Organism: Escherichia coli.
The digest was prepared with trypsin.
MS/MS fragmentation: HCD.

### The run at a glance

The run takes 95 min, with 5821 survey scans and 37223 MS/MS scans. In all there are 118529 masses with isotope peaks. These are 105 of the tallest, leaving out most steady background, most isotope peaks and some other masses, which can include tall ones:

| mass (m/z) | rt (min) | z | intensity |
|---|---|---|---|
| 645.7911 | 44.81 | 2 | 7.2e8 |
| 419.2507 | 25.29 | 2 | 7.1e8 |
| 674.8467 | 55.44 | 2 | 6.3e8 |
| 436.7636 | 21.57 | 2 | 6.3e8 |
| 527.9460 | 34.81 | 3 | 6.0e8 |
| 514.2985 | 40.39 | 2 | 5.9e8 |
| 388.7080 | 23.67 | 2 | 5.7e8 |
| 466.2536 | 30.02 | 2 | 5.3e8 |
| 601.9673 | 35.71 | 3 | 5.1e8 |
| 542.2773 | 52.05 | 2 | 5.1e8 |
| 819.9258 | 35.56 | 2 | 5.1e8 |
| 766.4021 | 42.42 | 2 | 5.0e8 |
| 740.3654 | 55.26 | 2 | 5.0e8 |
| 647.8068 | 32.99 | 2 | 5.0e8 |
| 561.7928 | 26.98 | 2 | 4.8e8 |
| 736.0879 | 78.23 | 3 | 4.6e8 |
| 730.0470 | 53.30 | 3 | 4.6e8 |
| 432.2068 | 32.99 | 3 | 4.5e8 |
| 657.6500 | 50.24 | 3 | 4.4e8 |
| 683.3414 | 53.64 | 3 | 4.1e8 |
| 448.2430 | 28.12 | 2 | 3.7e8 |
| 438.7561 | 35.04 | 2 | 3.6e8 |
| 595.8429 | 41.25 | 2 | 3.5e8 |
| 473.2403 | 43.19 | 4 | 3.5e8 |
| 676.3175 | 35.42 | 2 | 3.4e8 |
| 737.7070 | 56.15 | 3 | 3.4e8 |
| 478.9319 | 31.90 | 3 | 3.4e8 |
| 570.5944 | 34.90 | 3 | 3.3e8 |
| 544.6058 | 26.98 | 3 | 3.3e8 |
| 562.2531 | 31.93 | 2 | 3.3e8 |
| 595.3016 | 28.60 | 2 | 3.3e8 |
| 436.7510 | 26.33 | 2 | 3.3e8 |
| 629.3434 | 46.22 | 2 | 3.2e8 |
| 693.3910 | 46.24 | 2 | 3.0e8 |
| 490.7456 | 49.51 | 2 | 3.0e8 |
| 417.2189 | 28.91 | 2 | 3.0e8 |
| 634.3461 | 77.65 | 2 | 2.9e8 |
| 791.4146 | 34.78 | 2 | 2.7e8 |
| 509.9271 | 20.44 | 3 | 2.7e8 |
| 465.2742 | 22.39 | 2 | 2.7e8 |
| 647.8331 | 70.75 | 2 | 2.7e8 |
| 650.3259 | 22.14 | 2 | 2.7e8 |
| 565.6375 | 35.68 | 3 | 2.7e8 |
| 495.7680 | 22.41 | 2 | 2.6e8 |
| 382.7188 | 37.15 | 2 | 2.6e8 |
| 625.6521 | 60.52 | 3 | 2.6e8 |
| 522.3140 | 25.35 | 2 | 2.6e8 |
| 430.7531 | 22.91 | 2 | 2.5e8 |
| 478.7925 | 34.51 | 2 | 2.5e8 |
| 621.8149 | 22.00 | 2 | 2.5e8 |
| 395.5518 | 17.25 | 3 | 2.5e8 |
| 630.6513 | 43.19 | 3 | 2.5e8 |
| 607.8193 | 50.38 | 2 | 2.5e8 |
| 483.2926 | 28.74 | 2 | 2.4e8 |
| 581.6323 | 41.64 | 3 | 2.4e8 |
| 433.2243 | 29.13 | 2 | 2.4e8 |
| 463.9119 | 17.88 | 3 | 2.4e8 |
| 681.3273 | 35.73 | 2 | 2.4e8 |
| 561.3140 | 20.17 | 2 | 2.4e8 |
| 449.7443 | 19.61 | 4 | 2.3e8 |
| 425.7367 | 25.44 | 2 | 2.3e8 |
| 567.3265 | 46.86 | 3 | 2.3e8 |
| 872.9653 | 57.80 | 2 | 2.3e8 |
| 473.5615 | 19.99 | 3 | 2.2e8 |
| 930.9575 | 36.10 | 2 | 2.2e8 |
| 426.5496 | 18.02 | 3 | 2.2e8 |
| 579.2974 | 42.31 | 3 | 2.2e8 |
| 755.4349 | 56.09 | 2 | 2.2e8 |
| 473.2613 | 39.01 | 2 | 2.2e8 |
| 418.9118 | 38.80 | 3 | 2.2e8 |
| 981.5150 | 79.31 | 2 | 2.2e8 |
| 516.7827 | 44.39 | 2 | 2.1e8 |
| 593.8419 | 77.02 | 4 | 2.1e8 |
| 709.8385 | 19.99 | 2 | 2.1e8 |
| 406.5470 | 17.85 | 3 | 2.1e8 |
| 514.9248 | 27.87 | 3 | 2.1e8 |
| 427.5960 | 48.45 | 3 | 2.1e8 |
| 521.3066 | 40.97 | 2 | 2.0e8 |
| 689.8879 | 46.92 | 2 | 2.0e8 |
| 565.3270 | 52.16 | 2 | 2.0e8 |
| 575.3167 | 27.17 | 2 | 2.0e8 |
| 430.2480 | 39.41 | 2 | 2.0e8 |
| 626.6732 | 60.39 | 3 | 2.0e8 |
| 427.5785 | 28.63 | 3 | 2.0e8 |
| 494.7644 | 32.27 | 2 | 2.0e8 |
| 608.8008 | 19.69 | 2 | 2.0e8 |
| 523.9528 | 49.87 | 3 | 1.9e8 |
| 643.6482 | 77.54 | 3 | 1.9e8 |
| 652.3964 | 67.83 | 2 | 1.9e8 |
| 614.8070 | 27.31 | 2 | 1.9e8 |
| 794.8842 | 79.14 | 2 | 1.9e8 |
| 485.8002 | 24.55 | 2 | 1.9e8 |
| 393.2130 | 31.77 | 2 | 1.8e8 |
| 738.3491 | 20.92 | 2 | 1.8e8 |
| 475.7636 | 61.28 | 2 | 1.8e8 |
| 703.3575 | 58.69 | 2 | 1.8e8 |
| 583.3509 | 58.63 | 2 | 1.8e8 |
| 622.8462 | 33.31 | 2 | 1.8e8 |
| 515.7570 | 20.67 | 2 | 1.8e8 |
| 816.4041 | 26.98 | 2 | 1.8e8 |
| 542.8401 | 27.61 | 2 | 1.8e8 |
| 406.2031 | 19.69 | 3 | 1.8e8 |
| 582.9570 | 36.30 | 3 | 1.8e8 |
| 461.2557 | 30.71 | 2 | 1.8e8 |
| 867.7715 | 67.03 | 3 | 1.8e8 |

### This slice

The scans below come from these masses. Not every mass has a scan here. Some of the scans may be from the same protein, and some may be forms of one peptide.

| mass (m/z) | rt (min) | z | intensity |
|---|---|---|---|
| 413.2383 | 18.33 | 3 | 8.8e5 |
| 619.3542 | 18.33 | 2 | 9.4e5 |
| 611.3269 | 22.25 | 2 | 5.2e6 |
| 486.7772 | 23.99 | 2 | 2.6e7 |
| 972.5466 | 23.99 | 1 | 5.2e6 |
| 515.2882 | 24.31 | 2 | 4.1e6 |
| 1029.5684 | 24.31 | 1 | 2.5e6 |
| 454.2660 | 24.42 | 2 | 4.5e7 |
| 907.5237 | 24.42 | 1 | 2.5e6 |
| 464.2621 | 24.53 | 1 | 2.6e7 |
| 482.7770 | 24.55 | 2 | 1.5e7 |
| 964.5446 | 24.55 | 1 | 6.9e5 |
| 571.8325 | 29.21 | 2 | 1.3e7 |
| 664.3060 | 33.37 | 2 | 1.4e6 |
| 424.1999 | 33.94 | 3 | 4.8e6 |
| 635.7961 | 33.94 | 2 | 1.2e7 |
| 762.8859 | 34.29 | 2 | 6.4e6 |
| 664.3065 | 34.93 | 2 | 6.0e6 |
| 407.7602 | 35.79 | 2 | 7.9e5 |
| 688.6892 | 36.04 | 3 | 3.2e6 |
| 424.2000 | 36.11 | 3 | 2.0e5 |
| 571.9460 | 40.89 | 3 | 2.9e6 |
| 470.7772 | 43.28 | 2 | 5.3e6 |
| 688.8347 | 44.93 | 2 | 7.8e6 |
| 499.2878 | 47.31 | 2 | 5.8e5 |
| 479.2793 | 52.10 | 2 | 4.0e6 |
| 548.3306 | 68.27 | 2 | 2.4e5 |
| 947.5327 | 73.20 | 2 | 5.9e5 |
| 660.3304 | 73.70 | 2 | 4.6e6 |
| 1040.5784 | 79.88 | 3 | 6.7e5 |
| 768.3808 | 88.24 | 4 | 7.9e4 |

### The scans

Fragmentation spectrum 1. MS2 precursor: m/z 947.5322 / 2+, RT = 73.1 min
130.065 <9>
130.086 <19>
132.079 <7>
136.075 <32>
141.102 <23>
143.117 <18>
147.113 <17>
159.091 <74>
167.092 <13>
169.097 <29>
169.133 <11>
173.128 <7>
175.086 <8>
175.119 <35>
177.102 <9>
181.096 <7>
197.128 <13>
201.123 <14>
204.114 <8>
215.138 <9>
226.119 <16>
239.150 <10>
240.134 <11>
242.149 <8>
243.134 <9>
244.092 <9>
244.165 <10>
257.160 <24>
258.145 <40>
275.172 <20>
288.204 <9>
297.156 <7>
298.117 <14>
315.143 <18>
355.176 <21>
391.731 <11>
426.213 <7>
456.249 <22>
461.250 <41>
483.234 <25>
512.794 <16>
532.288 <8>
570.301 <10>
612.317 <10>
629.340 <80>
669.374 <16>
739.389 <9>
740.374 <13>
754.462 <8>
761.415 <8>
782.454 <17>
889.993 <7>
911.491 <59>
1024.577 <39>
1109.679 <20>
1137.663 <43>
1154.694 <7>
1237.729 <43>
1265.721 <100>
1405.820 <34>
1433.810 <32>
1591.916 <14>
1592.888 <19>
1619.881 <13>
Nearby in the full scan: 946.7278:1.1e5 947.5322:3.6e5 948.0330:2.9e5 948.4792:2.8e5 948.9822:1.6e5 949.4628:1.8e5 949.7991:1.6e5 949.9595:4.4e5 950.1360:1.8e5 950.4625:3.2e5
Candidate: (cam)-RLNEVIELLQPAWQK
Probability correct: 30%
Other contenders: RLNE(cam)VIELLQPAWQK, probability 15%; something unlisted, probability 55%
The peaks do not settle the modification site.
Source protein: Protein YihD (yihD, P0ADQ1), if the peptide is right
Peak identities under the best match: 130.086 [y1-NH3], 141.102 [PA-CO internal], 147.113 [y1], 159.091 [W immonium], 169.097 [PA internal], 215.138 [IE-CO internal], 226.119 [QP internal], 242.149 [LQ internal], 243.134 [IE internal], 244.092 [NE internal], 257.160 [y2-H2O], 258.145 [y2-NH3], 275.172 [y2], 297.156 [QPA internal], 315.143 [WQ internal], 355.176 [PAW internal], 456.249 [b7 2+], 461.250 [y3], 483.234 [QPAW internal], 512.794 [b8 2+], 532.288 [y4], 570.301 [b4], 612.317 [y5-NH3], 629.340 [y5], 669.374 [b5], 740.374 [y6-NH3], 754.462 [a6], 782.454 [b6], 911.491 [b7], 1024.577 [b8], 1137.663 [b9], 1237.729 [a10], 1265.721 [b10], 1405.820 [a12], 1433.810 [b12], 1619.881 [b13]

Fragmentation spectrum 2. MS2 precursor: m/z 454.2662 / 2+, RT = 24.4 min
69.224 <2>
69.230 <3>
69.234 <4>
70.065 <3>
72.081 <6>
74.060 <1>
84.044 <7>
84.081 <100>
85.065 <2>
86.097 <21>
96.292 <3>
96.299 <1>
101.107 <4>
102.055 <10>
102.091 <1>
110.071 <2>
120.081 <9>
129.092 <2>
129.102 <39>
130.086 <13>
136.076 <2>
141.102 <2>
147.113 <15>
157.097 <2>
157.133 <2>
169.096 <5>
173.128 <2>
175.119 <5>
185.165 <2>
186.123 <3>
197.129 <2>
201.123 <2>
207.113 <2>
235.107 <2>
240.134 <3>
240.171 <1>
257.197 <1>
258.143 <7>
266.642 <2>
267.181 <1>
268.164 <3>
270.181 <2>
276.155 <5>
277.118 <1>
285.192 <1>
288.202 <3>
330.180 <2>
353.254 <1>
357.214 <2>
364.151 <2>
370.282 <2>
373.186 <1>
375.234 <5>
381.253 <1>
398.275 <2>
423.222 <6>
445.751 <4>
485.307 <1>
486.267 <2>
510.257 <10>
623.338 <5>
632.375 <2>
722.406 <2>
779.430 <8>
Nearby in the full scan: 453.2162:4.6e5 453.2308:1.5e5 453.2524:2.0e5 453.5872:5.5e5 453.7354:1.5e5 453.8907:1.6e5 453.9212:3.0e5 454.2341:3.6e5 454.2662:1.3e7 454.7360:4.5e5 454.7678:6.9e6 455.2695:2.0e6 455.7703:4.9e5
Candidate: KGVISFEK
Probability correct: 99%
Other contenders: none close
Source protein: Probable transcriptional regulatory protein YebC (yebC, P67176)
Peak identities: 72.081 [V immonium], 84.044 [E-H2O immonium], 84.081 [K-NH3 immonium], 86.097 [L/I immonium], 101.107 [a1], 102.055 [E immonium], 120.081 [F immonium], 129.102 [y1-H2O], 130.086 [y1-NH3], 147.113 [y1], 169.096 [b2-NH3], 186.123 [b2], 257.197 [a3], 258.143 [y2-H2O], 267.181 [b3-H2O], 268.164 [b3-NH3], 270.181 [GVI internal], 276.155 [y2], 285.192 [b3], 357.214 [GVIS internal], 364.151 [SFE internal], 370.282 [a4], 381.253 [b4-NH3], 398.275 [b4], 423.222 [y3], 445.751 [prec-NH3 2+], 485.307 [b5], 510.257 [y4], 623.338 [y5], 632.375 [b6], 722.406 [y6], 779.430 [y7]

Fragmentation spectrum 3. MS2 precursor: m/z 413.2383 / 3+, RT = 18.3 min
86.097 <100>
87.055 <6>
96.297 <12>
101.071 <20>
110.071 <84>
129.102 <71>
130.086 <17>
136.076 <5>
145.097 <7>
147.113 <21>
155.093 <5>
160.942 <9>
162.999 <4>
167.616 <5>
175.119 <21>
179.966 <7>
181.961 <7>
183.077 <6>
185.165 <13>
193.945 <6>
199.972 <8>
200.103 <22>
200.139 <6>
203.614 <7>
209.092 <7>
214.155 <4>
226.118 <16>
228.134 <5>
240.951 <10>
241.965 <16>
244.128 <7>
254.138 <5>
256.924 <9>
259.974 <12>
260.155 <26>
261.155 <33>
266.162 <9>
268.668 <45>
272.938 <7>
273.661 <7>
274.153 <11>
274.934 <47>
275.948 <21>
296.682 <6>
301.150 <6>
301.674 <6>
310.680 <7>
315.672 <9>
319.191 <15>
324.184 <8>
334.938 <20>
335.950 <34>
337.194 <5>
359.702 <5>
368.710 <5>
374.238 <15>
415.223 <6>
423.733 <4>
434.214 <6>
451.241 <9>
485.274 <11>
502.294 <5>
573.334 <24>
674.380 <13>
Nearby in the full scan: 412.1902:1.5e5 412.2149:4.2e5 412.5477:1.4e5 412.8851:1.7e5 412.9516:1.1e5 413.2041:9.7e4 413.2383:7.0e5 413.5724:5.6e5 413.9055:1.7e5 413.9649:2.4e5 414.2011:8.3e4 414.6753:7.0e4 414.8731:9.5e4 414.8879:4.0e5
Candidate: HKANLTAQINK
Probability correct: 99%
Other contenders: none close
Source protein: Small ribosomal subunit protein bS20 (rpsT, P0A7U9)
Peak identities: 86.097 [L/I immonium], 87.055 [N immonium], 101.071 [Q immonium], 110.071 [H immonium], 129.102 [y1-H2O], 130.086 [y1-NH3], 147.113 [y1], 200.103 [AQ internal], 200.139 [KA internal], 228.134 [NL internal], 244.128 [y2-NH3], 261.155 [y2], 266.162 [b2], 273.661 [b5-H2O 2+], 274.153 [b5-NH3 2+], 301.150 [TAQ internal], 319.191 [b3-H2O], 324.184 [b6-H2O 2+], 337.194 [b3], 359.702 [b7-H2O 2+], 368.710 [b7 2+], 374.238 [y3], 423.733 [b8-H2O 2+], 434.214 [b4-NH3], 451.241 [b4], 485.274 [y4-NH3], 502.294 [y4], 573.334 [y5], 674.380 [y6]

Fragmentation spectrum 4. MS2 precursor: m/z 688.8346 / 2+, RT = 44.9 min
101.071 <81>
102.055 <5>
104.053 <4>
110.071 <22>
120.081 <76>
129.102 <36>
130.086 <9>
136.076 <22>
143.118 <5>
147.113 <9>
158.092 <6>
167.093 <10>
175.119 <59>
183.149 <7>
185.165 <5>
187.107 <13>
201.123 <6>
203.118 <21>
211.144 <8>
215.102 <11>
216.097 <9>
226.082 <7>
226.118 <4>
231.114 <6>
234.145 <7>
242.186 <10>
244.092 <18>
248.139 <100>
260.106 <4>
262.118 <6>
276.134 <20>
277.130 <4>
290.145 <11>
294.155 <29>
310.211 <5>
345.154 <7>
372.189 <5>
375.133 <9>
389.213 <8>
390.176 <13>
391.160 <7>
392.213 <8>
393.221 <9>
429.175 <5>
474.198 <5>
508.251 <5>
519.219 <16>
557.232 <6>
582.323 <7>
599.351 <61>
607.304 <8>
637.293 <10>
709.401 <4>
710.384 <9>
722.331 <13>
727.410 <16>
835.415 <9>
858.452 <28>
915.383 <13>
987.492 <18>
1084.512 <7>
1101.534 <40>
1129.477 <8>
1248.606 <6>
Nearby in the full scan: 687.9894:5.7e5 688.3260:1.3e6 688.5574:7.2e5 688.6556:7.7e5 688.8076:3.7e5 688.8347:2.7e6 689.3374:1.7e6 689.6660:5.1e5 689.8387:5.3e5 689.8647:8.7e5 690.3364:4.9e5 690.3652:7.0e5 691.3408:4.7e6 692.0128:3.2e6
Candidate: (cam)-AFNEMQPIVDR
Probability correct: 85%
Other contenders: something unlisted, probability 15%
Source protein: Small ribosomal subunit protein bS20 (rpsT, P0A7U9)
Peak identities: 101.071 [a1], 102.055 [E immonium], 104.053 [M immonium], 120.081 [F immonium], 158.092 [y1-NH3], 175.119 [y1], 183.149 [PI-CO internal], 187.107 [VD-CO internal], 211.144 [PI internal], 215.102 [VD internal], 216.097 [NE-CO internal], 226.082 [NE-H2O internal], 226.118 [QP internal], 244.092 [NE internal], 248.139 [a2], 260.106 [MQ internal], 262.118 [FN internal], 276.134 [b2], 290.145 [y2], 310.211 [PIV internal], 372.189 [y3-NH3], 375.133 [NEM internal], 389.213 [y3], 390.176 [b3], 391.160 [FNE internal], 519.219 [b4], 582.323 [y5-NH3], 599.351 [y5], 709.401 [y6-H2O], 710.384 [y6-NH3], 727.410 [y6], 858.452 [y7], 987.492 [y8], 1084.512 [y9-NH3], 1101.534 [y9], 1248.606 [y10]

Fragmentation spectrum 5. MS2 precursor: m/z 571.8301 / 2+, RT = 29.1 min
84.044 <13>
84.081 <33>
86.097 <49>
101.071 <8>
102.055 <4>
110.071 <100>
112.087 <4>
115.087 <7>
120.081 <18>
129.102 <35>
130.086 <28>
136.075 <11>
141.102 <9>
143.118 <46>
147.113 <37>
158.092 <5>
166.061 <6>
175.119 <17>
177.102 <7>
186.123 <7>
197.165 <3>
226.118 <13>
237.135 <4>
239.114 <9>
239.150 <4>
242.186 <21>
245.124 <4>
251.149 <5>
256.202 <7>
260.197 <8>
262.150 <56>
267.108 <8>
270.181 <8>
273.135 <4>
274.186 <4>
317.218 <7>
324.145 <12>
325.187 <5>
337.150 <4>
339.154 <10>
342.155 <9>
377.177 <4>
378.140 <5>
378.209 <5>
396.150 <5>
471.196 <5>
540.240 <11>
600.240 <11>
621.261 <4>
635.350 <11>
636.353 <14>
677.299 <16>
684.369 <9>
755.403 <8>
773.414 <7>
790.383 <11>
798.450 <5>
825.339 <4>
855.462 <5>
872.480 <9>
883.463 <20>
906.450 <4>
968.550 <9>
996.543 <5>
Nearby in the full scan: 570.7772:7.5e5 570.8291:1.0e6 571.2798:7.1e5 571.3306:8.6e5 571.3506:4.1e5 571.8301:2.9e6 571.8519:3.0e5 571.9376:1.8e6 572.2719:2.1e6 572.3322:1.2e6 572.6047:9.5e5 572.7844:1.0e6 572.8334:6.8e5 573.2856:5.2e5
Candidate: VRDALEAAGLK
Probability correct: 99%
Other contenders: none close
Source protein: Probable transcriptional regulatory protein YebC (yebC, P67176)
Peak identities: 84.044 [E-H2O immonium], 84.081 [K-NH3 immonium], 86.097 [L/I immonium], 102.055 [E immonium], 112.087 [R-NH3 immonium], 129.102 [y1-H2O], 130.086 [y1-NH3], 147.113 [y1], 239.150 [b2-NH3], 242.186 [y2-H2O], 260.197 [y2], 317.218 [y3], 378.209 [b7 2+], 684.369 [b6], 755.403 [b7], 855.462 [a9], 883.463 [b9], 968.550 [a10], 996.543 [b10]

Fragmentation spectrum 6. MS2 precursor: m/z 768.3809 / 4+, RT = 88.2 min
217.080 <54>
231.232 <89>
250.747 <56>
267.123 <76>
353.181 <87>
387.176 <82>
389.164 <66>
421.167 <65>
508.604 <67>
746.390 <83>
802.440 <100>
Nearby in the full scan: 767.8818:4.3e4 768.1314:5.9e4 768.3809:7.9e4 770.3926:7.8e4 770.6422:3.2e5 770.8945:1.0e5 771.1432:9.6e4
Candidate: not identified

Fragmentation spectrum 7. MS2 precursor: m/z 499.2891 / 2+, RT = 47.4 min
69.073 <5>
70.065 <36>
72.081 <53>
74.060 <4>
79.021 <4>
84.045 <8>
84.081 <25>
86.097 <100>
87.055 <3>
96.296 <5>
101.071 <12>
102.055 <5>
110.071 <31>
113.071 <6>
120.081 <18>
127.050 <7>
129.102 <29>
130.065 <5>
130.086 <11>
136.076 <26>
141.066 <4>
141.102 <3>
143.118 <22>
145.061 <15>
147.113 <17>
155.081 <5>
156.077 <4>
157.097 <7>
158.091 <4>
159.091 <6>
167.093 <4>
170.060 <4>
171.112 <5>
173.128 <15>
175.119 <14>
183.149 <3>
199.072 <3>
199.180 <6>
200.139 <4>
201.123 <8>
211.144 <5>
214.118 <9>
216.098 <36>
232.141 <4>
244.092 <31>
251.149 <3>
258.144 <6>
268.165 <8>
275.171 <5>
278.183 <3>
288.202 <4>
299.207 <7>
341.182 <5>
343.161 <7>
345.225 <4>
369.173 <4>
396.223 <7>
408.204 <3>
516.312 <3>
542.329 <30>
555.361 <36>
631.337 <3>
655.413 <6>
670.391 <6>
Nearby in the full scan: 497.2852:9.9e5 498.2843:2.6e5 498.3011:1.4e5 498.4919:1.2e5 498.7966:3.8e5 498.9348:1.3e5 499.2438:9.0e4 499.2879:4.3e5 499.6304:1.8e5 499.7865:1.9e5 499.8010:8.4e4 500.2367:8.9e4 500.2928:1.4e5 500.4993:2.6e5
Candidate: (cam)-DAVIPGLQK
Probability correct: 50%
Other contenders: D(cam)AVIPGLQK, probability 5%; something unlisted, probability 45%
The peaks do not settle the modification site.
Source protein: Protein YihD (yihD, P0ADQ1), if the peptide is right
Peak identities under the best match: 70.065 [P immonium], 72.081 [V immonium], 84.045 [Q-NH3 immonium], 84.081 [K-NH3 immonium], 86.097 [L/I immonium], 101.071 [Q immonium], 129.102 [y1-H2O], 130.086 [y1-NH3], 143.118 [AV-CO internal], 145.061 [a1], 147.113 [y1], 155.081 [PG internal], 171.112 [AV internal], 183.149 [IP-CO internal], 211.144 [IP internal], 216.098 [a2], 244.092 [b2], 258.144 [y2-NH3], 268.165 [IPG internal], 275.171 [y2], 343.161 [b3], 396.223 [PGLQ internal], 542.329 [y5], 655.413 [y6]

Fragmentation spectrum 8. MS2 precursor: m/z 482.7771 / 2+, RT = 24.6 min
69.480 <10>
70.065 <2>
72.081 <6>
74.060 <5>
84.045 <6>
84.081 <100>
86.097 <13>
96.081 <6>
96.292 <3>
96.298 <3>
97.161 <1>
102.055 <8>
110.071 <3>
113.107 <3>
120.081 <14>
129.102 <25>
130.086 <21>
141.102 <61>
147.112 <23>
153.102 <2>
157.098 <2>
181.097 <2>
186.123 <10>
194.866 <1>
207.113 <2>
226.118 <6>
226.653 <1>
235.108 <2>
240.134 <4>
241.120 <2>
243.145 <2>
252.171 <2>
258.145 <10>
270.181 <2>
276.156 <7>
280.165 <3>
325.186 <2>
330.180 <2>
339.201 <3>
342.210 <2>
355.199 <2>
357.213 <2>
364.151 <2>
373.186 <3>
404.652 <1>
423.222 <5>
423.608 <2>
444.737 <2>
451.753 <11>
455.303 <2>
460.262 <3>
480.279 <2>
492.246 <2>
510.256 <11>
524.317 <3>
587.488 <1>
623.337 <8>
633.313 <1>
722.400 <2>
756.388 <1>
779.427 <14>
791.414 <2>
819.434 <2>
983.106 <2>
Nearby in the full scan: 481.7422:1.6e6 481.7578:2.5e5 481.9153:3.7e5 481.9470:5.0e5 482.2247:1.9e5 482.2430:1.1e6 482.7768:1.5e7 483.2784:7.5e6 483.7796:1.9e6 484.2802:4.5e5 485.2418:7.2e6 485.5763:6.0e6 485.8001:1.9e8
Against scan 2, the neutral mass is about 57.02 Da heavier. Shared peaks include scan 2's y1, y2, y3, y4, y5, y6 and y7. Shifted by that mass: that scan's b2 to 243.145, b3 to 342.210.
Candidate: (cam)-KGVISFEK
Probability correct: 85%
Other contenders: K(cam)GVISFEK, probability 5%
The peaks do not settle the modification site.
Source protein: Probable transcriptional regulatory protein YebC (yebC, P67176)
Peak identities under the best match: 72.081 [V immonium], 84.045 [E-H2O immonium], 84.081 [K-NH3 immonium], 86.097 [L/I immonium], 102.055 [E immonium], 120.081 [F immonium], 129.102 [y1-H2O], 130.086 [y1-NH3], 147.112 [y1], 186.123 [b1], 226.118 [b2-NH3], 243.145 [b2], 258.145 [y2-H2O], 270.181 [GVI internal], 276.156 [y2], 325.186 [b3-NH3], 342.210 [b3], 357.213 [GVIS internal], 364.151 [SFE internal], 423.222 [y3], 492.246 [y4-H2O], 510.256 [y4], 524.317 [b5-H2O], 623.337 [y5], 722.400 [y6], 779.427 [y7]

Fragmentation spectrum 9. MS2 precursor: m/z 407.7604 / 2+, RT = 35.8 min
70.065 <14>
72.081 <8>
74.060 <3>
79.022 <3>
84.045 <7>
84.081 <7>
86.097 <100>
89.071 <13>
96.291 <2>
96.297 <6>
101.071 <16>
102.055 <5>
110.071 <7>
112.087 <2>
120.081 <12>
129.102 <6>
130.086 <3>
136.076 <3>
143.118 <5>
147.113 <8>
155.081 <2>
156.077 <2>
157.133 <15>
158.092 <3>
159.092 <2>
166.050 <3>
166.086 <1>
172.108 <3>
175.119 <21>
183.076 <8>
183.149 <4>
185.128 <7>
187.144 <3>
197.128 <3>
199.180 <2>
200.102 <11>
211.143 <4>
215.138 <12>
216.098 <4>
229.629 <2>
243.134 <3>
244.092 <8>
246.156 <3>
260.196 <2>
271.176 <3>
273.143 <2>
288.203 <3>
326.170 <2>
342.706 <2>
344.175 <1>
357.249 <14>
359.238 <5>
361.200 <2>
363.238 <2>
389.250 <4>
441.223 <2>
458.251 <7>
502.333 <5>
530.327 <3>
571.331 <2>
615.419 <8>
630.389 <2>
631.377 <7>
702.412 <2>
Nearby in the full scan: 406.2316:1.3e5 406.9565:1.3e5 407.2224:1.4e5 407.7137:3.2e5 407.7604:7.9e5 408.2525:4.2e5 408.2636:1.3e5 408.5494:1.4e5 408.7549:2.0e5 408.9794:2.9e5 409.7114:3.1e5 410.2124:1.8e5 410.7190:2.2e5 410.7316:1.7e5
Candidate: AQLITLR
Probability correct: 98%
Other contenders: none close
Source protein: Uncharacterized protein YieE (yieE, P0ADM8)
Peak identities: 74.060 [T immonium], 84.045 [Q-NH3 immonium], 86.097 [L/I immonium], 101.071 [Q immonium], 112.087 [R-NH3 immonium], 158.092 [y1-NH3], 172.108 [a2], 175.119 [y1], 183.076 [b2-NH3], 200.102 [b2], 271.176 [y2-NH3], 288.203 [y2], 363.238 [y6-H2O 2+], 389.250 [y3], 502.333 [y4], 615.419 [y5]

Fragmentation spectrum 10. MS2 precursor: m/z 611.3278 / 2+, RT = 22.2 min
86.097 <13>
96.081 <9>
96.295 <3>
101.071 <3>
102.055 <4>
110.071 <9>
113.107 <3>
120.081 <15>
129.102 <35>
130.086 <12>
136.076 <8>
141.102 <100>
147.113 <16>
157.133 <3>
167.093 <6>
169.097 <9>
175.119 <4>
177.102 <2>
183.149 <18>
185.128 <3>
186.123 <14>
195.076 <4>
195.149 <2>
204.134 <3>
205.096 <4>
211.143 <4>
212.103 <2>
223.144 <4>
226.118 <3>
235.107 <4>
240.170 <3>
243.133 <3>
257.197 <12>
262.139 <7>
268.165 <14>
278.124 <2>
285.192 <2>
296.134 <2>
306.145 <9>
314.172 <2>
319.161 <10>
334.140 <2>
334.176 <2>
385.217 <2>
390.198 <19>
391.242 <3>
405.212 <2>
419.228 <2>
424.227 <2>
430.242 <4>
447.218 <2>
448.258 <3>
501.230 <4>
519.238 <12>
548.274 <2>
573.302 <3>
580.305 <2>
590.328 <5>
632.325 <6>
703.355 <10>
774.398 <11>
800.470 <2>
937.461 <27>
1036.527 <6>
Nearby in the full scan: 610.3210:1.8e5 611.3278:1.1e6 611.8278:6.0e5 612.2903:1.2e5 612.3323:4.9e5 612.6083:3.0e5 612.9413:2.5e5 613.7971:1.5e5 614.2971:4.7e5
Candidate: (cam)-KVYAAIEAGDK
Probability correct: 85%
Other contenders: something unlisted, probability 15%
Source protein: Small ribosomal subunit protein bS20 (rpsT, P0A7U9)
Peak identities: 86.097 [L/I immonium], 102.055 [E immonium], 129.102 [y1-H2O], 130.086 [y1-NH3], 136.076 [Y immonium], 147.113 [y1], 157.133 [AI-CO internal], 185.128 [AI internal], 186.123 [b1], 235.107 [YA internal], 243.133 [IE internal], 257.197 [a2], 262.139 [y2], 268.165 [b2-NH3], 285.192 [b2], 306.145 [YAA internal], 314.172 [AIE internal], 319.161 [y3], 334.176 [VYA internal], 390.198 [y4], 405.212 [VYAA internal], 419.228 [YAAI internal], 430.242 [b3-H2O], 448.258 [b3], 501.230 [y5-H2O], 519.238 [y5], 573.302 [b5-NH3], 590.328 [b5], 632.325 [y6], 703.355 [y7], 774.398 [y8], 937.461 [y9], 1036.527 [y10]

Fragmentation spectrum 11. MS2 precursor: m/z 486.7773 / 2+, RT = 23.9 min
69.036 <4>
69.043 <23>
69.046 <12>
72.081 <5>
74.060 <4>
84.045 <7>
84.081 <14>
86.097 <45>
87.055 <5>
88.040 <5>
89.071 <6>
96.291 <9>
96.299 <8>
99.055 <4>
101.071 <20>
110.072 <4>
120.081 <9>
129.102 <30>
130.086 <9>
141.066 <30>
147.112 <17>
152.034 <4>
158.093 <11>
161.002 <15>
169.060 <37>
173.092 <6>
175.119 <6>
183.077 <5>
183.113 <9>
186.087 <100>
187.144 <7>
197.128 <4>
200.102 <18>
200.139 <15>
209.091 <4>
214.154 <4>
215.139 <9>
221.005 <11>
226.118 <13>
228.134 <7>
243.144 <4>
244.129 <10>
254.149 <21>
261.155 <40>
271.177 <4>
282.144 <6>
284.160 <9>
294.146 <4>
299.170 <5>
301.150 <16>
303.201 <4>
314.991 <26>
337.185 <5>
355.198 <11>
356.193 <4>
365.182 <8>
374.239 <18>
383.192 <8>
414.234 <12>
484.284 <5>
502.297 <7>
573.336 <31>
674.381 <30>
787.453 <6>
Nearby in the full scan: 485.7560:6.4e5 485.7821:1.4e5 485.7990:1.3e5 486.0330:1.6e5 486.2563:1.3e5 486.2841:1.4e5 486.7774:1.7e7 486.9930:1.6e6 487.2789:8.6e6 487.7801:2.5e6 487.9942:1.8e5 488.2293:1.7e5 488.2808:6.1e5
Relative to scan 3, the neutral mass is about 265.15 Da lighter. The peaks in common include scan 3's y1, y2, y3, y4, y5 and y6. Moved by the same mass: scan 3's b4 to 186.087 (b2 here).
Candidate: ANLTAQINK
Probability correct: 99%
Other contenders: none close
Source protein: Small ribosomal subunit protein bS20 (rpsT, P0A7U9)
Peak identities: 74.060 [T immonium], 84.045 [Q-NH3 immonium], 84.081 [K-NH3 immonium], 86.097 [L/I immonium], 87.055 [N immonium], 101.071 [Q immonium], 129.102 [y1-H2O], 130.086 [y1-NH3], 147.112 [y1], 158.093 [a2], 169.060 [b2-NH3], 173.092 [TA internal], 186.087 [b2], 187.144 [LT-CO internal], 197.128 [LT-H2O internal], 200.102 [AQ internal], 200.139 [NL-CO internal], 215.139 [LT internal], 228.134 [NL internal], 243.144 [y2-H2O], 244.129 [y2-NH3], 261.155 [y2], 271.177 [a3], 282.144 [b3-NH3], 299.170 [b3], 301.150 [TAQ internal], 356.193 [QIN internal], 374.239 [y3], 383.192 [b4-NH3], 414.234 [LTAQ internal], 484.284 [y4-H2O], 502.297 [y4], 573.336 [y5], 674.381 [y6]

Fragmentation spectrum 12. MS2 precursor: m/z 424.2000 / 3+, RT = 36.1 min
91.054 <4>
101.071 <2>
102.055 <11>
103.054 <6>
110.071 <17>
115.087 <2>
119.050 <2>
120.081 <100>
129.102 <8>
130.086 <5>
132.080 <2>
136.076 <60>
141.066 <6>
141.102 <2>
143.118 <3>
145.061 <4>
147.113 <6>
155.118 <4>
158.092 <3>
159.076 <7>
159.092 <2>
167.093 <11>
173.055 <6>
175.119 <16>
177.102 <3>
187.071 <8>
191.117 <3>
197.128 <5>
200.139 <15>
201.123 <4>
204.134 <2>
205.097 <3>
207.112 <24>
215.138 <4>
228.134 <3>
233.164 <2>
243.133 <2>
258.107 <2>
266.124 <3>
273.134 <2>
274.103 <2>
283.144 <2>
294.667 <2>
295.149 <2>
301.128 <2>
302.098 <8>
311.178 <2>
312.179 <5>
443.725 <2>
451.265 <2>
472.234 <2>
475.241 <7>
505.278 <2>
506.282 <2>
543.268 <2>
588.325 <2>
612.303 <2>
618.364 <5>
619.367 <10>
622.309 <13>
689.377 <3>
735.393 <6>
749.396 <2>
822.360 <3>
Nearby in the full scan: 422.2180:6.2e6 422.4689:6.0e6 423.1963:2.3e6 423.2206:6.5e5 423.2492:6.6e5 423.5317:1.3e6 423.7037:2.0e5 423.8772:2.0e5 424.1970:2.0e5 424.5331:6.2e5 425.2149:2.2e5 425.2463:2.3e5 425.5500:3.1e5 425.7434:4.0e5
Candidate: AYDGEIFYHR
Probability correct: 99%
Other contenders: none close
Source protein: Nickel/cobalt homeostasis protein RcnB (rcnB, P64534)
Peak identities: 102.055 [E immonium], 110.071 [H immonium], 120.081 [F immonium], 136.076 [Y immonium], 145.061 [DG-CO internal], 158.092 [y1-NH3], 159.076 [GE-CO internal], 173.055 [DG internal], 175.119 [y1], 187.071 [GE internal], 207.112 [a2], 215.138 [EI-CO internal], 243.133 [EI internal], 273.134 [YH-CO internal], 295.149 [y2-NH3], 301.128 [YH internal], 302.098 [DGE internal], 312.179 [y2], 475.241 [y3], 622.309 [y4], 735.393 [y5]

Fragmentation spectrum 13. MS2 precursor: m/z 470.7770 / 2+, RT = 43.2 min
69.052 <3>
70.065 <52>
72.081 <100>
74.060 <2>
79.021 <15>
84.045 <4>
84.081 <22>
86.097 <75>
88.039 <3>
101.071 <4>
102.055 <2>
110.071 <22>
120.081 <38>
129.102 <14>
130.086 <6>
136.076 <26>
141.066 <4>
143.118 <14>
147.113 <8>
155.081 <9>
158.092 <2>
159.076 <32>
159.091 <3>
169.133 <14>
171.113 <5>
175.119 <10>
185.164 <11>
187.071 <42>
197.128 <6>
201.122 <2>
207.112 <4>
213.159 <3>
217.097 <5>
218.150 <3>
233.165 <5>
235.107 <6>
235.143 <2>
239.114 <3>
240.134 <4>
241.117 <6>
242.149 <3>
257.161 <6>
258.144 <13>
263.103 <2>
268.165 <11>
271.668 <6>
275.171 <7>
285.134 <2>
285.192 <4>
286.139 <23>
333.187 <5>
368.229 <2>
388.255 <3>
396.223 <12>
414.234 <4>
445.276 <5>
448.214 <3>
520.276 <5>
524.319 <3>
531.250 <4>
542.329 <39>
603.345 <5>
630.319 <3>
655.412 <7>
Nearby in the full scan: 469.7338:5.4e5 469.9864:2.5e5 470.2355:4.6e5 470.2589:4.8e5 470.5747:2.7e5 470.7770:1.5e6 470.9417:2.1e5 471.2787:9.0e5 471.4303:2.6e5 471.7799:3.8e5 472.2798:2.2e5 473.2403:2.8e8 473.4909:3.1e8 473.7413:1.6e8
Candidate: DAVIPGLQK
Probability correct: 99%
Other contenders: none close
Source protein: Protein YihD (yihD, P0ADQ1)
Peak identities: 70.065 [P immonium], 72.081 [V immonium], 84.045 [Q-NH3 immonium], 84.081 [K-NH3 immonium], 86.097 [L/I immonium], 88.039 [a1], 101.071 [Q immonium], 129.102 [y1-H2O], 130.086 [y1-NH3], 143.118 [AV-CO internal], 147.113 [y1], 155.081 [PG internal], 159.076 [a2], 171.113 [AV internal], 185.164 [VI-CO internal], 187.071 [b2], 213.159 [VI internal], 242.149 [LQ internal], 257.161 [y2-H2O], 258.144 [a3], 268.165 [IPG internal], 271.668 [y5 2+], 275.171 [y2], 286.139 [b3], 388.255 [y3], 396.223 [PGLQ internal], 445.276 [y4], 542.329 [y5], 655.412 [y6]

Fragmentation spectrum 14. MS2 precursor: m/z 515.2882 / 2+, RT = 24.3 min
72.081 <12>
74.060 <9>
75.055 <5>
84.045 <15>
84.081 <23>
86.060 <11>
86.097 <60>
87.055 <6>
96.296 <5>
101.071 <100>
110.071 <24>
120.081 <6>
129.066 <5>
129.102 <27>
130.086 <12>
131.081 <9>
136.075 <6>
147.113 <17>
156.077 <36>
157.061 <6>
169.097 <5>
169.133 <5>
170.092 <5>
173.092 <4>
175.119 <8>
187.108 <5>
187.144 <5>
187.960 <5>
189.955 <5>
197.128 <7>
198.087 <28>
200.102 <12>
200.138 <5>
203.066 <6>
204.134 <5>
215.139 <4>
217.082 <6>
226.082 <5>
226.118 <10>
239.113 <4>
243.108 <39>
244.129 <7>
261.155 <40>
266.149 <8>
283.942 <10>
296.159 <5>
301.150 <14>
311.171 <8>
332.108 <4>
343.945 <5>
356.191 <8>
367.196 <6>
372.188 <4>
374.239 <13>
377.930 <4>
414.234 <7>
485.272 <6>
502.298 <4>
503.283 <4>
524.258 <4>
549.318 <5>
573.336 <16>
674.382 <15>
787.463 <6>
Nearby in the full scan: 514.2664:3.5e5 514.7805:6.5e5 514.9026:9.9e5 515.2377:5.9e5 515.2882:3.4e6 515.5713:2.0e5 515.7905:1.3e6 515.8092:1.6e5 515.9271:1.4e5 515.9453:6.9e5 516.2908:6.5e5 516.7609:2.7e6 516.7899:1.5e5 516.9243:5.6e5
Compared with scan 11, the neutral mass is about 57.02 Da heavier. Shared peaks include scan 11's y1, y2, y3, y4, y5 and y6. Moved by the same mass: scan 11's b2 to 243.108, b3 to 356.191.
Candidate: (cam)-ANLTAQINK
Probability correct: 85%
Other contenders: something unlisted, probability 15%
Source protein: Small ribosomal subunit protein bS20 (rpsT, P0A7U9)
Peak identities: 74.060 [T immonium], 84.045 [Q-NH3 immonium], 84.081 [K-NH3 immonium], 86.097 [L/I immonium], 87.055 [N immonium], 101.071 [a1], 129.066 [b1], 129.102 [y1-H2O], 130.086 [y1-NH3], 147.113 [y1], 173.092 [TA internal], 187.144 [LT-CO internal], 197.128 [LT-H2O internal], 200.102 [AQ internal], 215.139 [LT internal], 226.082 [b2-NH3], 243.108 [b2], 244.129 [y2-NH3], 261.155 [y2], 301.150 [TAQ internal], 356.191 [b3], 374.239 [y3], 414.234 [LTAQ internal], 485.272 [y4-NH3], 502.298 [y4], 573.336 [y5], 674.382 [y6], 787.463 [y7]

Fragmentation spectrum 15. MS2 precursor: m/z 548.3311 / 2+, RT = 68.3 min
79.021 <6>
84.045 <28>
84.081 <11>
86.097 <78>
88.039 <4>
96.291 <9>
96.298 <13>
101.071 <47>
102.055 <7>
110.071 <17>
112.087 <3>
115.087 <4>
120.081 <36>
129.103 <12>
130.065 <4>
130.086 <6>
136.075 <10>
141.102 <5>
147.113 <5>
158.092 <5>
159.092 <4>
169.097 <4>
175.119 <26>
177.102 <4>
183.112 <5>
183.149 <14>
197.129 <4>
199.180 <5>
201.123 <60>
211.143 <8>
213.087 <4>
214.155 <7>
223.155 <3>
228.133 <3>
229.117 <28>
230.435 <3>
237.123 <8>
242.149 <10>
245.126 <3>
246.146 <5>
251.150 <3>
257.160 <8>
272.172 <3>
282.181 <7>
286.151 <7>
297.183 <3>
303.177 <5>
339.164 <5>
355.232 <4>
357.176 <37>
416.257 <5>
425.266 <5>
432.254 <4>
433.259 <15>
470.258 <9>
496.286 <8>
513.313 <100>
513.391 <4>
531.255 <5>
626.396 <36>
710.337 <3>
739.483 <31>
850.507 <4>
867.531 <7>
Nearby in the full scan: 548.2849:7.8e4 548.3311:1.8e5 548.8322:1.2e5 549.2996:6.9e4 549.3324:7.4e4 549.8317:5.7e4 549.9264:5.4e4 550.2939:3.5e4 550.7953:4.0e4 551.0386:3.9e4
Candidate: DLQLLPIAGR
Probability correct: 99%
Other contenders: none close
Source protein: Uncharacterized protein YieE (yieE, P0ADM8)
Peak identities: 84.045 [Q-NH3 immonium], 86.097 [L/I immonium], 88.039 [a1], 101.071 [Q immonium], 112.087 [R-NH3 immonium], 158.092 [y1-NH3], 175.119 [y1], 183.149 [LP-CO internal], 201.123 [a2], 211.143 [LP internal], 214.155 [LQ-CO internal], 229.117 [b2], 242.149 [LQ internal], 257.160 [y5 2+], 282.181 [PIA internal], 286.151 [y3-NH3], 303.177 [y3], 339.164 [b3-H2O], 355.232 [LQL internal], 357.176 [b3], 416.257 [y4], 470.258 [b4], 496.286 [y5-NH3], 513.313 [y5], 626.396 [y6], 739.483 [y7], 850.507 [y8-NH3], 867.531 [y8]

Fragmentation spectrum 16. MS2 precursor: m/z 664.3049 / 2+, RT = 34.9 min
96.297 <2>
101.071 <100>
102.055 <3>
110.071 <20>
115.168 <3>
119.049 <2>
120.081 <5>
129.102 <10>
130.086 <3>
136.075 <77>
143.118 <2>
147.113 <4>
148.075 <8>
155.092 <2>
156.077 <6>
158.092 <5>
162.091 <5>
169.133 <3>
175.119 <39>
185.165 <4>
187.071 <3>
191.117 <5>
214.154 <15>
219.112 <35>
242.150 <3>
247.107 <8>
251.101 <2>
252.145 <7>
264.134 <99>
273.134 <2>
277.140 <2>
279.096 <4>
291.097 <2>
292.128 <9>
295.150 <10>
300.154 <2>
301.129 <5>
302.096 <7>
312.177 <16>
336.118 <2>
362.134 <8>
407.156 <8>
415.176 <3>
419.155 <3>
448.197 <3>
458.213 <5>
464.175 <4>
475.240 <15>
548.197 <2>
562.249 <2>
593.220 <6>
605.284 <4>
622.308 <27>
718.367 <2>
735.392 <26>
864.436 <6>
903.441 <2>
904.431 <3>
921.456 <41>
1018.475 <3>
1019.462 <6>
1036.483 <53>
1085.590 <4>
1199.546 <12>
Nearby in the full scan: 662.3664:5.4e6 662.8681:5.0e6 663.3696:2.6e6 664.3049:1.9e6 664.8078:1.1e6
Against scan 12, this peptide measures about 57.02 Da heavier. The peaks in common include that scan's y1, y2, y3, y4 and y5.
Candidate: (cam)-AYDGEIFYHR
Probability correct: 90%
Other contenders: none close
Source protein: Nickel/cobalt homeostasis protein RcnB (rcnB, P64534)
Peak identities: 101.071 [a1], 102.055 [E immonium], 110.071 [H immonium], 120.081 [F immonium], 136.075 [Y immonium], 158.092 [y1-NH3], 175.119 [y1], 187.071 [GE internal], 251.101 [YD-CO internal], 264.134 [a2], 273.134 [YH-CO internal], 279.096 [YD internal], 292.128 [b2], 295.150 [y2-NH3], 300.154 [GEI internal], 301.129 [YH internal], 302.096 [DGE internal], 312.177 [y2], 336.118 [YDG internal], 407.156 [b3], 448.197 [FYH internal], 458.213 [y3-NH3], 464.175 [b4], 475.240 [y3], 593.220 [b5], 605.284 [y4-NH3], 622.308 [y4], 718.367 [y5-NH3], 735.392 [y5], 864.436 [y6], 903.441 [y7-H2O], 904.431 [y7-NH3], 921.456 [y7], 1018.475 [y8-H2O], 1019.462 [y8-NH3], 1036.483 [y8], 1199.546 [y9]

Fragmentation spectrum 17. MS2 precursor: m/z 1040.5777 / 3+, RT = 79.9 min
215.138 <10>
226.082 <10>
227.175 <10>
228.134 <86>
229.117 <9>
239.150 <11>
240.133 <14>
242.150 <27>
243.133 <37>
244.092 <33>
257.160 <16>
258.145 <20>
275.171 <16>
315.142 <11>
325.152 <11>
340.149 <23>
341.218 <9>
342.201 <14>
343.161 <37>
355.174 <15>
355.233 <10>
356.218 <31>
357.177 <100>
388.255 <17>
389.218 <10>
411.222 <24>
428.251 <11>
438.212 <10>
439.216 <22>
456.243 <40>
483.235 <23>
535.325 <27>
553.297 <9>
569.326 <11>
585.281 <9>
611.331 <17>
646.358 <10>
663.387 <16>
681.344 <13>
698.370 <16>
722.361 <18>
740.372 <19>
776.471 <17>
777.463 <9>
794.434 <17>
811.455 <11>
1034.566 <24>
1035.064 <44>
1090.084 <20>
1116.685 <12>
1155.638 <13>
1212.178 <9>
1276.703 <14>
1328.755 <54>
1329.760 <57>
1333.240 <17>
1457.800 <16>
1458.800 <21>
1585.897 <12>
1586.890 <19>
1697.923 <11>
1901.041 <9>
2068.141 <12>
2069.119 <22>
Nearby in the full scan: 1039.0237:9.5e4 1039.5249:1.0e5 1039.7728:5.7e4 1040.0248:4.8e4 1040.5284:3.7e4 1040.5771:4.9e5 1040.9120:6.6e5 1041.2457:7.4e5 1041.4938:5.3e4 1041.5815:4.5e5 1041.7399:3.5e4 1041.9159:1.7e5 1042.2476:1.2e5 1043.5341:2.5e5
Candidate: LNEVIELLQPAWQKEPDLNLLQFLQK
Probability correct: 99%
Other contenders: none close
Source protein: Protein YihD (yihD, P0ADQ1)
Peak identities: 215.138 [IE-CO internal], 226.082 [NE-H2O internal], 227.175 [LL internal], 228.134 [b2], 229.117 [EV internal], 242.150 [LQ internal], 243.133 [IE internal], 244.092 [NE internal], 257.160 [y2-H2O], 258.145 [y2-NH3], 275.171 [y2], 315.142 [WQ internal], 325.152 [NEV-H2O internal], 340.149 [b3-NH3], 341.218 [LNL internal], 342.201 [EVI internal], 343.161 [NEV internal], 355.174 [PAW internal], 355.233 [LLQ internal], 356.218 [IEL internal], 357.177 [b3], 388.255 [y3], 389.218 [LQF internal], 428.251 [a4], 439.216 [b4-NH3], 456.243 [b4], 483.235 [QPAW internal], 535.325 [y4], 553.297 [PDLNL internal], 569.326 [b5], 611.331 [PAWQK internal], 646.358 [y5-NH3], 663.387 [y5], 681.344 [b6-NH3], 698.370 [b6], 740.372 [PAWQKE internal], 776.471 [y6], 794.434 [b7-NH3], 811.455 [b7], 1034.566 [y17 2+], 1035.064 [y17 2+ isotope], 1090.084 [y18-NH3 2+], 1116.685 [y9], 1328.755 [y11], 1329.760 [y11 isotope], 1457.800 [y12], 1458.800 [y12 isotope], 1585.897 [y13], 1586.890 [y13 isotope], 2068.141 [y17]

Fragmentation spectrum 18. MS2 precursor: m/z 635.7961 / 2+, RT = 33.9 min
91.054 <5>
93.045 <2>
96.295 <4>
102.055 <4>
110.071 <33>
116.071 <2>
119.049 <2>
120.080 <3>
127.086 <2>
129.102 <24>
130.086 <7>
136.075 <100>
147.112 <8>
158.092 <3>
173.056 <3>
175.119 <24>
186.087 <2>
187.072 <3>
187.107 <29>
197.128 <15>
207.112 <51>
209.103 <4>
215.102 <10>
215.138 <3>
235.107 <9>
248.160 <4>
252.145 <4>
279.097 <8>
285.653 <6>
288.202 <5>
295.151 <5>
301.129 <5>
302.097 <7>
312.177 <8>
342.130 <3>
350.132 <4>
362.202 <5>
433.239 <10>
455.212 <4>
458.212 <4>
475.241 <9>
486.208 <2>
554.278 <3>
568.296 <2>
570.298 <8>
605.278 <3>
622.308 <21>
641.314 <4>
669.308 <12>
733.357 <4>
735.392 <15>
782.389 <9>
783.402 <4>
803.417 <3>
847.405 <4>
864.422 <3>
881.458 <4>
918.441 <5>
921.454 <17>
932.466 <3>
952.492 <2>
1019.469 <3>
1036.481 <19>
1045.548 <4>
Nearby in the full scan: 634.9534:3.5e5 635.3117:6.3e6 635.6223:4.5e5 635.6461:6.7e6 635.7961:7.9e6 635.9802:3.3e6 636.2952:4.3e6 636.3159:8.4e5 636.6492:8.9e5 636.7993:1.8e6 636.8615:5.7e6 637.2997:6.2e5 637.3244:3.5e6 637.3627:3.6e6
Same neutral mass as scan 12, at another charge, but 2 min earlier. The peaks in common include scan 12's y1, y2, y3, y4 and y5.
Candidate: AYDGEIFYHR
Probability correct: 99%
Other contenders: none close
Source protein: Nickel/cobalt homeostasis protein RcnB (rcnB, P64534)
Peak identities: 102.055 [E immonium], 110.071 [H immonium], 120.080 [F immonium], 136.075 [Y immonium], 158.092 [y1-NH3], 173.056 [DG internal], 175.119 [y1], 187.072 [GE internal], 207.112 [a2], 235.107 [b2], 279.097 [YD internal], 295.151 [y2-NH3], 301.129 [YH internal], 302.097 [DGE internal], 312.177 [y2], 350.132 [b3], 458.212 [y3-NH3], 475.241 [y3], 605.278 [y4-NH3], 622.308 [y4], 735.392 [y5], 847.405 [y6-NH3], 921.454 [y7], 1036.481 [y8]

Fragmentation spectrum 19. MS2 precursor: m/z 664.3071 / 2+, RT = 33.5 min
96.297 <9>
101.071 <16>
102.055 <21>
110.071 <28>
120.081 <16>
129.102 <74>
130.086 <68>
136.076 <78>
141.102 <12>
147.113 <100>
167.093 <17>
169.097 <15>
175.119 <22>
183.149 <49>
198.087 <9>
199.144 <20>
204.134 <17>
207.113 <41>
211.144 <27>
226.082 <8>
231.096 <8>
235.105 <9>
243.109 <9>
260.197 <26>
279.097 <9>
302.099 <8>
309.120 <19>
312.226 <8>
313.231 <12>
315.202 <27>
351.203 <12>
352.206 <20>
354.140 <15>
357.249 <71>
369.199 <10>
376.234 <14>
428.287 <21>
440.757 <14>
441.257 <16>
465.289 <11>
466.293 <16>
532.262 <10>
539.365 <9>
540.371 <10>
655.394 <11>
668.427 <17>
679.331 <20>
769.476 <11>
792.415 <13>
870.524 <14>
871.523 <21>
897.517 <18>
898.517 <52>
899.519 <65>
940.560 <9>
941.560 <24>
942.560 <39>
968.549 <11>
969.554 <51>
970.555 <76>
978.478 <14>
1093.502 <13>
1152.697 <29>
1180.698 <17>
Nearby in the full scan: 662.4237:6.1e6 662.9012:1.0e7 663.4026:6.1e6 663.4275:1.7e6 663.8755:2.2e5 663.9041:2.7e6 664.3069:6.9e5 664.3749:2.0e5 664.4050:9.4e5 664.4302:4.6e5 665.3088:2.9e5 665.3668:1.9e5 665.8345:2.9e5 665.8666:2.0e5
Compared with scan 12, the neutral mass is about 57.02 Da heavier. Recurring here: scan 12's y1. Moved by the same mass: scan 12's y2 to 369.199, y3 to 532.262, y4 to 679.331, y5 to 792.415.
Candidate: AYDGEIFYH(cam)R
Probability correct: 75%
Other contenders: something unlisted, probability 25%
Source protein: Nickel/cobalt homeostasis protein RcnB (rcnB, P64534), if the peptide is right
Peak identities: 102.055 [E immonium], 110.071 [H immonium], 120.081 [F immonium], 136.076 [Y immonium], 175.119 [y1], 207.113 [a2], 235.105 [b2], 369.199 [y2], 532.262 [y3], 679.331 [y4], 792.415 [y5], 978.478 [y7], 1093.502 [y8]

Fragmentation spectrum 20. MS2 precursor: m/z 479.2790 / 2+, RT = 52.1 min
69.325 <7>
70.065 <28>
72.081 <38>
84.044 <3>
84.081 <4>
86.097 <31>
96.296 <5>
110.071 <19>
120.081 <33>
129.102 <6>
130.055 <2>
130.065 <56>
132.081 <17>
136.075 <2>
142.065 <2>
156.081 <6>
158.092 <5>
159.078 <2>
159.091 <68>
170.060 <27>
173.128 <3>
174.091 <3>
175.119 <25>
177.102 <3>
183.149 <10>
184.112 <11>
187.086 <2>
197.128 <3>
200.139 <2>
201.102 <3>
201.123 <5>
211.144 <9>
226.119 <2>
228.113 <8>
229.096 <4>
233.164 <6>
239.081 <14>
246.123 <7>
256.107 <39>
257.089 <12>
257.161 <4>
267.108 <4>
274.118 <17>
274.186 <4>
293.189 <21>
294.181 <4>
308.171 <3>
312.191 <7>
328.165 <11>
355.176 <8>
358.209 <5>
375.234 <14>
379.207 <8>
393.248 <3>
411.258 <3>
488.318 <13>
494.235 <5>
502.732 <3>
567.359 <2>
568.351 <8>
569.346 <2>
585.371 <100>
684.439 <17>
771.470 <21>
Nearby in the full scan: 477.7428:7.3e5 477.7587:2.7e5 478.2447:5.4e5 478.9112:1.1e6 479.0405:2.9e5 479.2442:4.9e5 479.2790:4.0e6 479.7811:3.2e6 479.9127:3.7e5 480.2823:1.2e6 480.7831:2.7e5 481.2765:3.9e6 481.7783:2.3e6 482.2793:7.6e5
Candidate: WSVPLTVR
Probability correct: 99%
Other contenders: none close
Source protein: Protein YebF (yebF, Q8XCK0)
Peak identities: 70.065 [P immonium], 72.081 [V immonium], 86.097 [L/I immonium], 158.092 [y1-NH3], 159.091 [W immonium], 173.128 [TV-CO internal], 175.119 [y1], 183.149 [PL-CO internal], 197.128 [VP internal], 201.123 [TV internal], 211.144 [PL internal], 246.123 [a2], 256.107 [b2-H2O], 257.161 [y2-NH3], 274.118 [b2], 274.186 [y2], 293.189 [y5 2+], 294.181 [PLT-H2O internal], 312.191 [PLT internal], 355.176 [b3-H2O], 358.209 [y3-NH3], 375.234 [y3], 411.258 [VPLT internal], 488.318 [y4], 567.359 [y5-H2O], 585.371 [y5], 684.439 [y6], 771.470 [y7]

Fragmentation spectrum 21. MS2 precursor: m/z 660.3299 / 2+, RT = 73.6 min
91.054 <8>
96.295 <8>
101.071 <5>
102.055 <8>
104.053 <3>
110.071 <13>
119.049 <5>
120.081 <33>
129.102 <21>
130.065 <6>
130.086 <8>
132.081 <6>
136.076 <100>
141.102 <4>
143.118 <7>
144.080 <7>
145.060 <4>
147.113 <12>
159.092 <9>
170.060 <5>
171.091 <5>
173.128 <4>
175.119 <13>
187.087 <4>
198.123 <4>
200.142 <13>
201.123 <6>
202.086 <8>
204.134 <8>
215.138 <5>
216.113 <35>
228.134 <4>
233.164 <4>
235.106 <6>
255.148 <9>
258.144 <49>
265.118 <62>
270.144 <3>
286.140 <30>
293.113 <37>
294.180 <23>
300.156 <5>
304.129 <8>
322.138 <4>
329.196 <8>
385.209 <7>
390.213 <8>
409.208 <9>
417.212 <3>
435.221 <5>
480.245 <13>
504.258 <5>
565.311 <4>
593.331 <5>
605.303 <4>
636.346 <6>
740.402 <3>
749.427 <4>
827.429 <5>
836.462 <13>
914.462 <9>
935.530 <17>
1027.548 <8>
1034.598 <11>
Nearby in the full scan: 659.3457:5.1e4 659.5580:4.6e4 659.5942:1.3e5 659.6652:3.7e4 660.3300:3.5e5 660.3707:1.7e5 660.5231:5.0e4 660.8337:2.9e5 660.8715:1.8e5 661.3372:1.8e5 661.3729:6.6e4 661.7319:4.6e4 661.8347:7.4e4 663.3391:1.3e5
Candidate: YELSSFIADFK
Probability correct: 99%
Other contenders: none close
Source protein: Nickel/cobalt homeostasis protein RcnB (rcnB, P64534)
Peak identities: 102.055 [E immonium], 120.081 [F immonium], 129.102 [y1-H2O], 130.086 [y1-NH3], 136.076 [Y immonium], 147.113 [y1], 173.128 [LS-CO internal], 201.123 [LS internal], 235.106 [SF internal], 265.118 [a2], 293.113 [b2], 294.180 [y2], 300.156 [IAD internal], 304.129 [SSF-H2O internal], 322.138 [SSF internal], 409.208 [y3], 435.221 [LSSF internal], 480.245 [y4], 593.331 [y5], 740.402 [y6], 827.429 [y7], 914.462 [y8], 1027.548 [y9]

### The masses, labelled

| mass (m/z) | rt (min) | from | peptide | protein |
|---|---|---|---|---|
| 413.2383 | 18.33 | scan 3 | HKANLTAQINK | rpsT |
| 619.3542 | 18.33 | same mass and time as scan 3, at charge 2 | HKANLTAQINK | rpsT |
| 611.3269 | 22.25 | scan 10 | (cam)-KVYAAIEAGDK | rpsT |
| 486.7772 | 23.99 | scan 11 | ANLTAQINK | rpsT |
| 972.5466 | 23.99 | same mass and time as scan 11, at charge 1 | ANLTAQINK | rpsT |
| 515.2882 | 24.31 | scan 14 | (cam)-ANLTAQINK | rpsT |
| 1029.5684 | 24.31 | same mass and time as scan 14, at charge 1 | (cam)-ANLTAQINK | rpsT |
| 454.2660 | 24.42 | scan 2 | KGVISFEK | yebC |
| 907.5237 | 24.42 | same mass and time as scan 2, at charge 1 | KGVISFEK | yebC |
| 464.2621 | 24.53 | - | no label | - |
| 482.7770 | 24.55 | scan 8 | (cam)-KGVISFEK (site uncertain) | yebC |
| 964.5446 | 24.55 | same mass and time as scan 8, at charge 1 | (cam)-KGVISFEK (site uncertain) | yebC |
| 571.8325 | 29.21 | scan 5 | VRDALEAAGLK | yebC |
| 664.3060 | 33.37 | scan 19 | AYDGEIFYH(cam)R (uncertain) | rcnB, if the peptide is right |
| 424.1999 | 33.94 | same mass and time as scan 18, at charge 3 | AYDGEIFYHR | rcnB |
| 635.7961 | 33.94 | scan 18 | AYDGEIFYHR | rcnB |
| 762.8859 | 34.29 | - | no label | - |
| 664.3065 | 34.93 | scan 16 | (cam)-AYDGEIFYHR | rcnB |
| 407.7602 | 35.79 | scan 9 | AQLITLR | yieE |
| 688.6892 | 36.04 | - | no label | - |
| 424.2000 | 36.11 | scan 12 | AYDGEIFYHR | rcnB |
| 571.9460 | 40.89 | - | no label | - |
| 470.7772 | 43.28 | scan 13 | DAVIPGLQK | yihD |
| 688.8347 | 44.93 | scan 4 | (cam)-AFNEMQPIVDR | rpsT |
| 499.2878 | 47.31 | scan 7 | (cam)-DAVIPGLQK (only a guess) | yihD, if the peptide is right |
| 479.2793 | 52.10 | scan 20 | WSVPLTVR | yebF |
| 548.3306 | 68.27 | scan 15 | DLQLLPIAGR | yieE |
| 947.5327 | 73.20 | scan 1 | (cam)-RLNEVIELLQPAWQK (only a guess) | yihD, if the peptide is right |
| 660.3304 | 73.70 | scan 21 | YELSSFIADFK | rcnB |
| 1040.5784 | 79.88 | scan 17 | LNEVIELLQPAWQKEPDLNLLQFLQK | yihD |
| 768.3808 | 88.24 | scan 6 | no label | - |

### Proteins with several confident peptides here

- Scans 2, 5 and 8: 2 peptides of Probable transcriptional regulatory protein YebC (yebC, P67176). These scans cover residues 137-144 and 182-192 of its 246 residues.
- Scans 3, 4, 10, 11 and 14: 4 peptides of Small ribosomal subunit protein bS20 (rpsT, P0A7U9). These scans cover residues 34-44, 50-60 and 75-85 of its 87 residues.
- Scans 9 and 15: 2 peptides of Uncharacterized protein YieE (yieE, P0ADM8). These scans cover residues 142-148 and 165-174 of its 249 residues.
- Scans 12, 16, 18 and 21: 2 peptides of Nickel/cobalt homeostasis protein RcnB (rcnB, P64534). These scans cover residues 37-47 and 103-112 of its 112 residues. Scan 19 may belong here too.
- Scans 13 and 17: 2 peptides of Protein YihD (yihD, P0ADQ1). These scans cover residues 6-31 and 62-70 of its 89 residues. Scans 1 and 7 may belong here too.